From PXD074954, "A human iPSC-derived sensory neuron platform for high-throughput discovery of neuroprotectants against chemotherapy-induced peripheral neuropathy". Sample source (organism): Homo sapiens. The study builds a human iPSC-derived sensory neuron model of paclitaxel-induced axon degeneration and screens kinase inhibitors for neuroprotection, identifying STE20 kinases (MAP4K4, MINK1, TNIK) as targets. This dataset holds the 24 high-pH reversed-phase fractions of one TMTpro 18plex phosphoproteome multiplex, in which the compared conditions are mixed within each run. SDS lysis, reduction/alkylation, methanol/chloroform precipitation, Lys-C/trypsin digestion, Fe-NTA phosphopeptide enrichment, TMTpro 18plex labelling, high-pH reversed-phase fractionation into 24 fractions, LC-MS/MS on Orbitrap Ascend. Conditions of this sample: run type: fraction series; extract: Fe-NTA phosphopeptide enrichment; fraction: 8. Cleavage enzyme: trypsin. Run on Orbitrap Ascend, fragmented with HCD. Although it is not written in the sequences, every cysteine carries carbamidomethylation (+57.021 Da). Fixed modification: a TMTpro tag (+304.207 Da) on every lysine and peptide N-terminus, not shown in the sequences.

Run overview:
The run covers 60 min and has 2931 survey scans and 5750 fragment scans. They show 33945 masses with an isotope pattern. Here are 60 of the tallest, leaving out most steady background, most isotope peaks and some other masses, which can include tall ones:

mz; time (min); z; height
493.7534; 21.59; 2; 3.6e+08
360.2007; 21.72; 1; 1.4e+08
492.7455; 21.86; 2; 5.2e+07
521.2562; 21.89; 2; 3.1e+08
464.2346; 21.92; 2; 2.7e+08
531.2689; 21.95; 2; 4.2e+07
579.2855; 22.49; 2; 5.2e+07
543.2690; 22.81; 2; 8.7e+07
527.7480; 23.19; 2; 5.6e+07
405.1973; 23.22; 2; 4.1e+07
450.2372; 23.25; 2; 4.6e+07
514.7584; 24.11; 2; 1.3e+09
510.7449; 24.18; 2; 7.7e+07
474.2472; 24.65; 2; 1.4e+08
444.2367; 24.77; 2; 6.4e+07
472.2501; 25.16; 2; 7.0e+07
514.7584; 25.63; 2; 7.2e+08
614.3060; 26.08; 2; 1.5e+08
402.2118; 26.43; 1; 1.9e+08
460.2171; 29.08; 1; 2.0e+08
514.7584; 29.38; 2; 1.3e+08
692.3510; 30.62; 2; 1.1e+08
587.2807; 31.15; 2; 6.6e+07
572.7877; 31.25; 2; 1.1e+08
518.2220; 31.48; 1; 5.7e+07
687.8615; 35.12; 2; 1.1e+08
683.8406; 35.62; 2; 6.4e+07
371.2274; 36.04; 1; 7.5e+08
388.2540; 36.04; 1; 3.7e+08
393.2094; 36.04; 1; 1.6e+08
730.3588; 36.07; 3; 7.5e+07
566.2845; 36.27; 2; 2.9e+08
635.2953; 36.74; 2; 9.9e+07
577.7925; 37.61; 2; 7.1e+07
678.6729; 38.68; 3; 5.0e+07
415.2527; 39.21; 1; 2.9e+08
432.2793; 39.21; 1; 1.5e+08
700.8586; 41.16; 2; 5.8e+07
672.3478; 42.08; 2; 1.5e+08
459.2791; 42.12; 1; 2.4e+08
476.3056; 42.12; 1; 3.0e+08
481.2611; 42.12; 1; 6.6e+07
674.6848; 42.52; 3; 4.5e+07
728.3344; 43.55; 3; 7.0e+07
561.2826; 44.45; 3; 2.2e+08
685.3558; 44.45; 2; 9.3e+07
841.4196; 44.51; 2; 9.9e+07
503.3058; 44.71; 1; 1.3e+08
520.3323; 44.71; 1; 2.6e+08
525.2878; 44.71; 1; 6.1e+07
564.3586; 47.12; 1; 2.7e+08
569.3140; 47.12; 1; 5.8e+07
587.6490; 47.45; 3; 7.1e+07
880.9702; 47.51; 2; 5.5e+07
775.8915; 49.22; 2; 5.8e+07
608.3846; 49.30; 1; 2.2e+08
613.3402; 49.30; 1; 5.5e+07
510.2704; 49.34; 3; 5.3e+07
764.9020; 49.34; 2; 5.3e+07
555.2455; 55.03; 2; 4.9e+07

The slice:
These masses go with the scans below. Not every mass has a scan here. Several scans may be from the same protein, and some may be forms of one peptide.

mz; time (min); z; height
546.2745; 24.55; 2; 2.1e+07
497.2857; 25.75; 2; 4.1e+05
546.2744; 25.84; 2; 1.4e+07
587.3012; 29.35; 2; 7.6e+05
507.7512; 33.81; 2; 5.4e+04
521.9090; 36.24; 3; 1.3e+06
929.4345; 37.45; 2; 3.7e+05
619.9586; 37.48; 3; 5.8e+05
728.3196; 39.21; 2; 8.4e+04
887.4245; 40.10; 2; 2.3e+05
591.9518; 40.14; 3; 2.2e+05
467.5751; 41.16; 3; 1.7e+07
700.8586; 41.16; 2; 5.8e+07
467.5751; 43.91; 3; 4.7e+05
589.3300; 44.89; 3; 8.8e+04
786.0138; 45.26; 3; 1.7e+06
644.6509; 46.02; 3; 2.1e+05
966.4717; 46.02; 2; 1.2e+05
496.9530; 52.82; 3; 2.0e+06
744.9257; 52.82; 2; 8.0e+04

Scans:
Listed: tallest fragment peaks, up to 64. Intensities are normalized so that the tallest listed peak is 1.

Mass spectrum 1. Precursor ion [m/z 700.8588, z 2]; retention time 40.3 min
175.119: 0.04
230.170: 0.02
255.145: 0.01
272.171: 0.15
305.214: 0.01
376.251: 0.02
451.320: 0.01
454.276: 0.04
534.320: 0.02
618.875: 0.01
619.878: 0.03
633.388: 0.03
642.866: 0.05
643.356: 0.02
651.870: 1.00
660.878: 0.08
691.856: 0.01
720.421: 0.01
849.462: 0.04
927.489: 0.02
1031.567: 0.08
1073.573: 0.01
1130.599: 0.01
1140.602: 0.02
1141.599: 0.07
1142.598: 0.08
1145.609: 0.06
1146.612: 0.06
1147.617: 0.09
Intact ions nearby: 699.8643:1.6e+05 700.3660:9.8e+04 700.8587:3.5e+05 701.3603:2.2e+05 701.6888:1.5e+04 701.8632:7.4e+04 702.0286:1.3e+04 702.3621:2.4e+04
Putative peptide: ASAVSELS(ph)PR (high)
Fragment annotation: [(175.12, "y1"), (255.15, "y2-NH3"), (272.17, "y2"), (305.21, "cleaved tag"), (376.25, "b1"), (454.28, "y4-H3PO4"), (534.32, "b3"), (633.39, "b4"), (651.87, "p-H3PO4²⁺"), (691.86, "p-H2O²⁺"), (720.42, "b5"), (849.46, "b6"), (927.49, "y9-H3PO4"), (1031.57, "b8-H3PO4")]

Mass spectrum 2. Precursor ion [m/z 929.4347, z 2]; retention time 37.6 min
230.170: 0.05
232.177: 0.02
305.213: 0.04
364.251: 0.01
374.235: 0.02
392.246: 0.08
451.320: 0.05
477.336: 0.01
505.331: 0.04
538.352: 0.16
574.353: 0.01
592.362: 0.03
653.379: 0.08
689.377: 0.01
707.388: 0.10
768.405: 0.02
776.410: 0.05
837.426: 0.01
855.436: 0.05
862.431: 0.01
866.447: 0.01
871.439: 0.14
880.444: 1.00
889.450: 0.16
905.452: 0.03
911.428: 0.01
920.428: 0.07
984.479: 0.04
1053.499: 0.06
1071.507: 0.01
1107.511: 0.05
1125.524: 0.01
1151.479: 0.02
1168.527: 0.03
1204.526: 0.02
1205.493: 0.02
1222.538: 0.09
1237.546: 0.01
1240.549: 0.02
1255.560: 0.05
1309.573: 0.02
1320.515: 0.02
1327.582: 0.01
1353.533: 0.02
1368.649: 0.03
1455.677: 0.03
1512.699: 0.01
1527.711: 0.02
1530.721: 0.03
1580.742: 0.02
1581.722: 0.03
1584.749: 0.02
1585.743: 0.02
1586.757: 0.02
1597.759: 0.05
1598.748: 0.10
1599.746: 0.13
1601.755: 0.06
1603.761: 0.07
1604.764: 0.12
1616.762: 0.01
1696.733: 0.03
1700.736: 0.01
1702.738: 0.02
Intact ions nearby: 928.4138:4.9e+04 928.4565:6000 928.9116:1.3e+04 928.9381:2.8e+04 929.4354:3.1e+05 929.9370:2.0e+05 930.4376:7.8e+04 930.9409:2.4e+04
Putative peptide: SLSDS(ph)ESDDSK (high)
Fragment annotation: [(305.21, "cleaved tag"), (364.25, "a1"), (392.25, "b1"), (451.32, "y1"), (477.34, "a2"), (505.33, "b2"), (538.35, "y2"), (574.35, "b3-H2O"), (592.36, "b3"), (653.38, "y3"), (689.38, "b4-H2O"), (707.39, "b4"), (768.41, "y4"), (776.41, "b5-H3PO4"), (837.43, "y5-H2O"), (855.44, "y5"), (880.44, "p-H3PO4²⁺"), (905.45, "b6-H3PO4"), (920.43, "p-H2O²⁺"), (984.48, "y6"), (1053.50, "y7-H3PO4"), (1107.51, "b8-H3PO4"), (1151.48, "y7"), (1168.53, "y8-H3PO4"), (1205.49, "b8"), (1222.54, "b9-H3PO4"), (1255.56, "y9-H3PO4"), (1309.57, "b10-H3PO4"), (1320.52, "b9"), (1353.53, "y9"), (1368.65, "y10-H3PO4")]

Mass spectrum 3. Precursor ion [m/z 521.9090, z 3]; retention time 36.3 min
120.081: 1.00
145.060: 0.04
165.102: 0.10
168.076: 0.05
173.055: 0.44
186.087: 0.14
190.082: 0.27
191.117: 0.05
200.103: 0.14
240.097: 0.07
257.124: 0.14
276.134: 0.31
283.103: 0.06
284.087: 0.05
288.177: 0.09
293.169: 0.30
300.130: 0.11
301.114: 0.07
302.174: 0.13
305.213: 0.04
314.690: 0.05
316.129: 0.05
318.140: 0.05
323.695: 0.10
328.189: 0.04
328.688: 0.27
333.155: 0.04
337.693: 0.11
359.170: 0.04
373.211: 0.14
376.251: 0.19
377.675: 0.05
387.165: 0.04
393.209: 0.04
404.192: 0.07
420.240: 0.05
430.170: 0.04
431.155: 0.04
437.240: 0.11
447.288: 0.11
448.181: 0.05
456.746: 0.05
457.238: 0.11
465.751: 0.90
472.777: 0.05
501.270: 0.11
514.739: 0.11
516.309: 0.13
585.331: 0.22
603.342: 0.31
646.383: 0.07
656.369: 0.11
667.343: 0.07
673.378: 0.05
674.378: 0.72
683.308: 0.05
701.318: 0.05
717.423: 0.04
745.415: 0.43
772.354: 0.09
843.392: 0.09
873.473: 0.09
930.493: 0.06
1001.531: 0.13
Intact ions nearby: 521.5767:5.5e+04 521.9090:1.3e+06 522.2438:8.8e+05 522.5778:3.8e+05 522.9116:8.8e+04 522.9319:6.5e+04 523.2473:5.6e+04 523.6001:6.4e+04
Putative peptide: AAS(ph)SAAQGAFQGN (fairly high) or AASS(ph)AAQGAFQGN (very low)
Localization is not certain.
Fragment annotation for the first candidate: [(120.08, "imm(F)"), (173.06, "y2-NH3"), (186.09, "internal QG"), (190.08, "y2"), (200.10, "internal AQ"), (257.12, "internal AQG"), (276.13, "internal FQ"), (300.13, "y3-H2O"), (301.11, "y3-NH3"), (305.21, "cleaved tag"), (318.14, "y3"), (333.16, "internal FQG"), (376.25, "b1"), (404.19, "internal QGAF"), (447.29, "b2"), (448.18, "y4-NH3"), (516.31, "b3-H3PO4"), (603.34, "b4-H3PO4"), (674.38, "b5-H3PO4"), (683.31, "b4-H2O"), (701.32, "b4"), (745.42, "b6-H3PO4"), (772.35, "b5"), (843.39, "b6"), (873.47, "b7-H3PO4"), (930.49, "b8-H3PO4"), (1001.53, "b9-H3PO4")]

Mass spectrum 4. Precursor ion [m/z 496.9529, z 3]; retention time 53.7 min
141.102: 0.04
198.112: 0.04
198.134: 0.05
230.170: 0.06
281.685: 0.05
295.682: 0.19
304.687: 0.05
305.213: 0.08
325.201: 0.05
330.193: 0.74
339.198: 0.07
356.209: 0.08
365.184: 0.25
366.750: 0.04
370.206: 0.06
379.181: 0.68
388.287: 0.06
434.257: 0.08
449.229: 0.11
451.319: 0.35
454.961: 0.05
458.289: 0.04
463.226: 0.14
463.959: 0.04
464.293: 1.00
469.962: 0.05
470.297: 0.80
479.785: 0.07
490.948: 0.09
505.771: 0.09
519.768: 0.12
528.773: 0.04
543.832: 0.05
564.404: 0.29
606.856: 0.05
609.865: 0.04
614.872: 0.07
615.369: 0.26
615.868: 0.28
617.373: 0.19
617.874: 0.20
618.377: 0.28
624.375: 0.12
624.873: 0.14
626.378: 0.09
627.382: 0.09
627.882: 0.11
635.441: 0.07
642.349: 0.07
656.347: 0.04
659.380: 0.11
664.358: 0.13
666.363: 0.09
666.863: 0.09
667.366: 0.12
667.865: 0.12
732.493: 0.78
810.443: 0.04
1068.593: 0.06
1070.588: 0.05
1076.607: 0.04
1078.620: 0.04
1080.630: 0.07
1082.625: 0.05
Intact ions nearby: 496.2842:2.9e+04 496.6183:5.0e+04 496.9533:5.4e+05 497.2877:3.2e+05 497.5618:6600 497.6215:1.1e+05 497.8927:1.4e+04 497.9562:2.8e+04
Putative peptide: ERS(ph)PALK (high)
Fragment annotation: [(295.68, "b2²⁺"), (305.21, "cleaved tag"), (330.19, "b3-H3PO4²⁺"), (366.75, "y4²⁺"), (379.18, "b3²⁺"), (434.26, "b1"), (451.32, "y1"), (463.23, "b5²⁺"), (464.29, "p-H3PO4³⁺"), (490.95, "p-H2O³⁺"), (519.77, "b6²⁺"), (564.40, "y2"), (635.44, "y3"), (659.38, "b3-H3PO4"), (732.49, "y4")]

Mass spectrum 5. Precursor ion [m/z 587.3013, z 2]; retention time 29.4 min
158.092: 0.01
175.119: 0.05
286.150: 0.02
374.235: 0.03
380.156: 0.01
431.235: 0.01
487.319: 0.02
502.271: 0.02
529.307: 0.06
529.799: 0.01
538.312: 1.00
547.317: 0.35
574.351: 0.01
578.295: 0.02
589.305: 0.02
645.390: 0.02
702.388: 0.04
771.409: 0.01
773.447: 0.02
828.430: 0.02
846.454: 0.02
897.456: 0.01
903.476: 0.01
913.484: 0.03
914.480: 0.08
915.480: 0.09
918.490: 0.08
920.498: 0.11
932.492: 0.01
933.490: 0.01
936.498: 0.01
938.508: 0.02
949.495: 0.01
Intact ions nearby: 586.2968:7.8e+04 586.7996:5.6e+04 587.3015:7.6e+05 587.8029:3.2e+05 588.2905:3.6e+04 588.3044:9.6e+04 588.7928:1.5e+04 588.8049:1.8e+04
Putative peptide: S(ph)ISAQQR (high)
Fragment annotation: [(158.09, "y1-NH3"), (175.12, "y1"), (286.15, "y2-NH3"), (431.24, "y3"), (487.32, "b2-H3PO4"), (502.27, "y4"), (538.31, "p-H3PO4²⁺"), (574.35, "b3-H3PO4"), (578.30, "p-H2O²⁺"), (589.31, "y5"), (645.39, "b4-H3PO4"), (702.39, "y6"), (773.45, "b5-H3PO4")]

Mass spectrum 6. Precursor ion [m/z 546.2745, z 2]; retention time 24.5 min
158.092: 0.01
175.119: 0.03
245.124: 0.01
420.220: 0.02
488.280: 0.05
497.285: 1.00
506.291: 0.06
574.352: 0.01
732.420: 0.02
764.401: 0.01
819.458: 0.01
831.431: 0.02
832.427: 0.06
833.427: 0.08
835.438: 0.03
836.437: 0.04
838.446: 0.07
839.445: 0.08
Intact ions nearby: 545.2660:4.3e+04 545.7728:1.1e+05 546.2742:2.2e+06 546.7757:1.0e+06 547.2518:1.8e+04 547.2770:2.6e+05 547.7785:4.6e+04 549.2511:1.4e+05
Putative peptide: T(ph)VSSASR (fairly high) or TVS(ph)SASR (very low)
Localization is not certain.
Fragment annotation for the first candidate: [(158.09, "y1-NH3"), (175.12, "y1"), (245.12, "y2-NH3"), (420.22, "y4"), (497.29, "p-H3PO4²⁺"), (574.35, "b3-H3PO4"), (732.42, "b5-H3PO4"), (819.46, "b6-H3PO4")]

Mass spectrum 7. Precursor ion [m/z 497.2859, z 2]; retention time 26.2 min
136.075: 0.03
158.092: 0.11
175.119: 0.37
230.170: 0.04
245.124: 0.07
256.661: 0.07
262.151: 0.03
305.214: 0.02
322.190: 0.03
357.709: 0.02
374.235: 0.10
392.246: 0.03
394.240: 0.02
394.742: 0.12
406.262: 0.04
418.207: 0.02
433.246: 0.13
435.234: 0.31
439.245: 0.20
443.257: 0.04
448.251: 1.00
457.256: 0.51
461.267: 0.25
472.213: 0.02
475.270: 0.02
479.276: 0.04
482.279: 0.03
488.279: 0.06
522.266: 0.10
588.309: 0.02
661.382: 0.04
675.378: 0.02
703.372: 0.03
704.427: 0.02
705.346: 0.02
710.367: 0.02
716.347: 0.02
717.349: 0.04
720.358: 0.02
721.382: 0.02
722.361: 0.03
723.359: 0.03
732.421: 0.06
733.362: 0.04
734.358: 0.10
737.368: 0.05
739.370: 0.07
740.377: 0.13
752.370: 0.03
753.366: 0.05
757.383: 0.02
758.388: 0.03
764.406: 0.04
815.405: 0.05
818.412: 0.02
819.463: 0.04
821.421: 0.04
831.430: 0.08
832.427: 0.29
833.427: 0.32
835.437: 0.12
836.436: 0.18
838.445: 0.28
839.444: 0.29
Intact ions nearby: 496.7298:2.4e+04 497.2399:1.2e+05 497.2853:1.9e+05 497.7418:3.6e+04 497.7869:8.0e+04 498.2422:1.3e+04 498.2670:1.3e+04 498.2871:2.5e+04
Putative peptide: TVSS(-h2o)ASR (very low) or TVS(-h2o)SASR (very low)
Localization is not certain.
Fragment annotation for the first candidate: [(158.09, "y1-NH3"), (175.12, "y1"), (245.12, "y5²⁺"), (262.15, "y2"), (305.21, "cleaved tag"), (406.26, "b1"), (472.21, "y5-NH3"), (488.28, "p-H2O²⁺"), (588.31, "y6"), (661.38, "b4"), (704.43, "a5"), (732.42, "b5")]

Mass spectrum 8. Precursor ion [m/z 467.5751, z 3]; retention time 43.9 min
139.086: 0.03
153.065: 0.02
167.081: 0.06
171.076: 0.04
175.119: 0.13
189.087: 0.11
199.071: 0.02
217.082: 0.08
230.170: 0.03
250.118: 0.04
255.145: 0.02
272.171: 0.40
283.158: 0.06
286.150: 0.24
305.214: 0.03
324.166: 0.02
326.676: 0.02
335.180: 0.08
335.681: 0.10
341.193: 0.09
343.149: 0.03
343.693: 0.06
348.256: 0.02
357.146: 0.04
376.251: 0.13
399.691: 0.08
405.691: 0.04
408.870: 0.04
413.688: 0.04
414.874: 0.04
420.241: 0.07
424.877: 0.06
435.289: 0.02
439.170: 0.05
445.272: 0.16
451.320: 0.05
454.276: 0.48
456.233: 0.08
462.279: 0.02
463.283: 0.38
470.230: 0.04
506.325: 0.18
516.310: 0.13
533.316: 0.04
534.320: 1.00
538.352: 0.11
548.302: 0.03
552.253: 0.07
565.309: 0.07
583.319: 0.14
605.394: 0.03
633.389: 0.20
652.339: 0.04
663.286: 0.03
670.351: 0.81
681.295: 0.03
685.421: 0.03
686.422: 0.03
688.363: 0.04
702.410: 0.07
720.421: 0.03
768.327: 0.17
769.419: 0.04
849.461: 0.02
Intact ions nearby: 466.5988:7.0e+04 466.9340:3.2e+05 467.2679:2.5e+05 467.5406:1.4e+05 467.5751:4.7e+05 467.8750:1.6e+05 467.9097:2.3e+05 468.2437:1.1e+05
Same neutral mass as scan 1, at another charge, but 4 min later. The peaks in common include scan 1's b1, b3, b4, b5, b6, y1 and y2.
Putative peptide: ASAVSELS(ph)PR (high)
Fragment annotation: [(175.12, "y1"), (189.09, "internal SE-CO"), (199.07, "internal SE-H2O"), (217.08, "internal SE"), (255.15, "y2-NH3"), (272.17, "y2"), (305.21, "cleaved tag"), (335.68, "y6-H3PO4²⁺"), (341.19, "y3-H3PO4"), (348.26, "a1"), (376.25, "b1"), (435.29, "a2"), (439.17, "y3"), (445.27, "b2-H2O"), (454.28, "y4-H3PO4"), (463.28, "b2"), (506.33, "a3"), (516.31, "b3-H2O"), (534.32, "b3"), (552.25, "y4"), (583.32, "y5-H3PO4"), (605.39, "a4"), (633.39, "b4"), (663.29, "y5-H2O"), (670.35, "y6-H3PO4"), (681.30, "y5"), (702.41, "b5-H2O"), (720.42, "b5"), (768.33, "y6"), (769.42, "y7-H3PO4"), (849.46, "b6")]

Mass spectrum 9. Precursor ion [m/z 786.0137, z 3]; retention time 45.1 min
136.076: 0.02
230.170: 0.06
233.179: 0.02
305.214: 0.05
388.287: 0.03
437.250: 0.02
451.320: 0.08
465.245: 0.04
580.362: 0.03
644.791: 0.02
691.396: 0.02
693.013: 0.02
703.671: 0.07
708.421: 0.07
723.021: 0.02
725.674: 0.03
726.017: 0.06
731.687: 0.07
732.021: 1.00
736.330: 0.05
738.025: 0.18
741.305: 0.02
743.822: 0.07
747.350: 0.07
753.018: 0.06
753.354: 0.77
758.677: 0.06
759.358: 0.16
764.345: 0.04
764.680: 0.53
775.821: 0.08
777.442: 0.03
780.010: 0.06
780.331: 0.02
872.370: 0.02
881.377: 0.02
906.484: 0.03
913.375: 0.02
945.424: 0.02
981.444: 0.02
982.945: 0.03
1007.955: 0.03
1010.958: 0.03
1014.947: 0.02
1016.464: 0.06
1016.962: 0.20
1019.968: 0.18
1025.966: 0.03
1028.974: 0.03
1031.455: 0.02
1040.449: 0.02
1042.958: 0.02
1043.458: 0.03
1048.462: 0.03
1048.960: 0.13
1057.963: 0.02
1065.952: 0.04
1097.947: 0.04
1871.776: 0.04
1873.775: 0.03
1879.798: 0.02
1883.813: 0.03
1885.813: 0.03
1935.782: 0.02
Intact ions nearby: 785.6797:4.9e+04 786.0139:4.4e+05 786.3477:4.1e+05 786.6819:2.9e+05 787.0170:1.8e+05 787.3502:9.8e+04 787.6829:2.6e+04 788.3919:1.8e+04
Putative peptide: CM(ox)SCSSYRES(ph)QEK (medium) or CM(ox)S(ph)CSSYRESQEK (very low) or CM(ox)SCS(ph)SYRESQEK (very low) or CM(ox)SCSS(ph)YRESQEK (very low)
Localization is not certain.
Fragment annotation for the first candidate: [(136.08, "imm(Y)"), (305.21, "cleaved tag"), (437.25, "a1"), (451.32, "y1"), (465.25, "b1"), (580.36, "y2"), (691.40, "y3-NH3"), (708.42, "y3"), (741.31, "b9²⁺"), (753.35, "p-H3PO4³⁺"), (764.68, "p-CH4SO³⁺"), (775.82, "b10-H3PO4²⁺"), (777.44, "y4-H3PO4"), (780.01, "p-H2O³⁺"), (780.33, "p-NH3³⁺"), (906.48, "y5-H3PO4"), (1873.78, "y12-H2O")]

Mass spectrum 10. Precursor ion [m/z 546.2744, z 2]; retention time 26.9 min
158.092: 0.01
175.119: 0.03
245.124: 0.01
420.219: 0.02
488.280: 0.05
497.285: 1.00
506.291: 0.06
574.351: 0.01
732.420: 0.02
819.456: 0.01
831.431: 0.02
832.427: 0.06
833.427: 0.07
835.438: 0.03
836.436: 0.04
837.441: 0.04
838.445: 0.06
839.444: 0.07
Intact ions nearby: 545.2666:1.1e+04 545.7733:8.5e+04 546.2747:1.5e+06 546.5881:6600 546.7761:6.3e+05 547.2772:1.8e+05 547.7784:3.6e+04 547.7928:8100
Putative peptide: T(ph)VSSASR (fairly high) or TVS(ph)SASR (very low)
Localization is not certain.
Fragment annotation for the first candidate: [(158.09, "y1-NH3"), (175.12, "y1"), (245.12, "y2-NH3"), (420.22, "y4"), (497.29, "p-H3PO4²⁺"), (574.35, "b3-H3PO4"), (732.42, "b5-H3PO4"), (819.46, "b6-H3PO4")]

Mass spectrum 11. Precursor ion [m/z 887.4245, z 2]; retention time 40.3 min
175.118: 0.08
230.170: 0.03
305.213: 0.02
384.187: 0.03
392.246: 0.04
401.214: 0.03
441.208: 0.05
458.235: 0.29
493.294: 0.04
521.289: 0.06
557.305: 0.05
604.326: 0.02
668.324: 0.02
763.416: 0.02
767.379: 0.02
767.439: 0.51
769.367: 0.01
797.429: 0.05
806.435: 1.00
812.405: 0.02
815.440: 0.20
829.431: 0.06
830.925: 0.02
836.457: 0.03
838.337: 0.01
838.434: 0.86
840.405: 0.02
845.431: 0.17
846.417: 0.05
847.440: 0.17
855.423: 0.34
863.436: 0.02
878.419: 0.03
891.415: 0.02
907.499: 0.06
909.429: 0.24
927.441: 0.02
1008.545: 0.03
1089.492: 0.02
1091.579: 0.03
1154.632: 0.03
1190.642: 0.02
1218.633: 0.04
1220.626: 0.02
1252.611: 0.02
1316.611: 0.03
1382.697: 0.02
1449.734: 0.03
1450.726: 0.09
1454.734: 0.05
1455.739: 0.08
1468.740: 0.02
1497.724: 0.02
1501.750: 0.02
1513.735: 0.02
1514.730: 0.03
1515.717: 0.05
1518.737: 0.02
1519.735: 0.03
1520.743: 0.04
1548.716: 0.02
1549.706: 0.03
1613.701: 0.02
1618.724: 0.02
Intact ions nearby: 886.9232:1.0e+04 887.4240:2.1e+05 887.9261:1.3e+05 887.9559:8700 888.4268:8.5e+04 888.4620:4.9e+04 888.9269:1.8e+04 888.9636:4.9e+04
Putative peptide: SEM(ox)TAS(ph)PLVGPER (high)
Fragment annotation: [(175.12, "y1"), (305.21, "cleaved tag"), (384.19, "y3-NH3"), (392.25, "b1"), (401.21, "y3"), (441.21, "y4-NH3"), (458.24, "y4"), (493.29, "a2"), (521.29, "b2"), (557.31, "y5"), (604.33, "b3-CH4SO"), (668.32, "b3"), (767.44, "y7"), (769.37, "b4"), (836.46, "y8-H3PO4"), (838.43, "p-H3PO4²⁺"), (840.41, "b5"), (855.42, "p-CH4SO²⁺"), (878.42, "p-H2O²⁺"), (907.50, "y9-H3PO4"), (909.43, "b6-H3PO4"), (1008.55, "y10-H3PO4"), (1089.49, "y10-NH3"), (1218.63, "b9-H3PO4"), (1252.61, "b9-CH4SO"), (1316.61, "b9"), (1501.75, "b12-H3PO4")]

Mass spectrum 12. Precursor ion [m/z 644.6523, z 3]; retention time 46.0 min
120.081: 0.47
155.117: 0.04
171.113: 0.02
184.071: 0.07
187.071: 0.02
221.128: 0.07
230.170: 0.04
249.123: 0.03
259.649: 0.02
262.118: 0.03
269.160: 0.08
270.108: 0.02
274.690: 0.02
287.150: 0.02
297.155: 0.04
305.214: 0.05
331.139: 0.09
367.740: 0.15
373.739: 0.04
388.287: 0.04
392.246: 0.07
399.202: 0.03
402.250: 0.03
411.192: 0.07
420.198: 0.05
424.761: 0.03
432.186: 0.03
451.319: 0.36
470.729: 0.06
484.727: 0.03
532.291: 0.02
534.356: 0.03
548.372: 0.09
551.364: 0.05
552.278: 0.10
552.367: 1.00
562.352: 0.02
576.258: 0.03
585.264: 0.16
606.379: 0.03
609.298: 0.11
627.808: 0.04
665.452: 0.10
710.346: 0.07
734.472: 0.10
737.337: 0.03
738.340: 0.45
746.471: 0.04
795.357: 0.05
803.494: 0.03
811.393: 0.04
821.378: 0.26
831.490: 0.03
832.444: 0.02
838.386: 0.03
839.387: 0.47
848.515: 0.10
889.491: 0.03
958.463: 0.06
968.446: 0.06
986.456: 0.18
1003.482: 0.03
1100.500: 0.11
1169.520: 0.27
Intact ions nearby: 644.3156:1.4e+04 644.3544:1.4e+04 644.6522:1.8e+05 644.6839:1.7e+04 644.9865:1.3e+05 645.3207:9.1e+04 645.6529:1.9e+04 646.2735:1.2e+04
Putative peptide: SCGETFNS(ph)ITK (high)
Fragment annotation: [(120.08, "imm(F)"), (187.07, "internal GE"), (221.13, "internal TF-CO"), (249.12, "internal TF"), (262.12, "internal FN"), (305.21, "cleaved tag"), (367.74, "y4-H3PO4²⁺"), (392.25, "b1"), (424.76, "y5-H3PO4²⁺"), (451.32, "y1"), (534.36, "y2-H2O"), (552.28, "b2"), (552.37, "y2"), (609.30, "b3"), (665.45, "y3"), (710.35, "a4"), (734.47, "y4-H3PO4"), (738.34, "b4"), (811.39, "a5"), (821.38, "b5-H2O"), (832.44, "y4"), (839.39, "b5"), (848.52, "y5-H3PO4"), (958.46, "a6"), (968.45, "b6-H2O"), (986.46, "b6"), (1100.50, "b7"), (1169.52, "b8-H3PO4")]

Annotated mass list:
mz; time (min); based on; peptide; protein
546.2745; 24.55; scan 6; T(ph)VSSASR (site uncertain); SLC4A4
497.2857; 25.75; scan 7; TVSS(-h2o)ASR (only a guess); SLC4A4, if the peptide is right
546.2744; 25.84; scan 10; T(ph)VSSASR (site uncertain); SLC4A4
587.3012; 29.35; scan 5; S(ph)ISAQQR; ARHGEF40
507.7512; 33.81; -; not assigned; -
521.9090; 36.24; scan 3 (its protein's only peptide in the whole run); AAS(ph)SAAQGAFQGN (site uncertain); SCAMP2 (rests on one peptide)
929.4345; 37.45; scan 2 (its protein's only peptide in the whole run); SLSDS(ph)ESDDSK; CBX3 (rests on one peptide)
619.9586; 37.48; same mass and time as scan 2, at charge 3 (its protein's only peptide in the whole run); SLSDS(ph)ESDDSK; CBX3 (rests on one peptide)
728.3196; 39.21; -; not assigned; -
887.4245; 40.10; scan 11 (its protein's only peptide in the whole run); SEM(ox)TAS(ph)PLVGPER; MARK1 (rests on one peptide)
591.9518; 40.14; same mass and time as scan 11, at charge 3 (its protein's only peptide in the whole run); SEM(ox)TAS(ph)PLVGPER; MARK1 (rests on one peptide)
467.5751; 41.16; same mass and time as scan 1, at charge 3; ASAVSELS(ph)PR; THRAP3
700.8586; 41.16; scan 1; ASAVSELS(ph)PR; THRAP3
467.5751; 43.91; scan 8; ASAVSELS(ph)PR; THRAP3
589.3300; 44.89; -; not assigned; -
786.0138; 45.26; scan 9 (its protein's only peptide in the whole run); CM(ox)SCSSYRES(ph)QEK (site uncertain); PTPRZ1 (rests on one peptide)
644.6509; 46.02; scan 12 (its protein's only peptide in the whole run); SCGETFNS(ph)ITK; FGD3 (rests on one peptide)
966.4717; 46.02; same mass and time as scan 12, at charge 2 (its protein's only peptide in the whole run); SCGETFNS(ph)ITK; FGD3 (rests on one peptide)
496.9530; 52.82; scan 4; ERS(ph)PALK; THRAP3
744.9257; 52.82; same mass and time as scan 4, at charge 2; ERS(ph)PALK; THRAP3

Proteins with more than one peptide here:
- Scans 1, 4 and 8: 2 peptides of Thyroid hormone receptor-associated protein 3 (THRAP3, Q9Y2W1). These scans cover residues 236-252 of its 955 residues.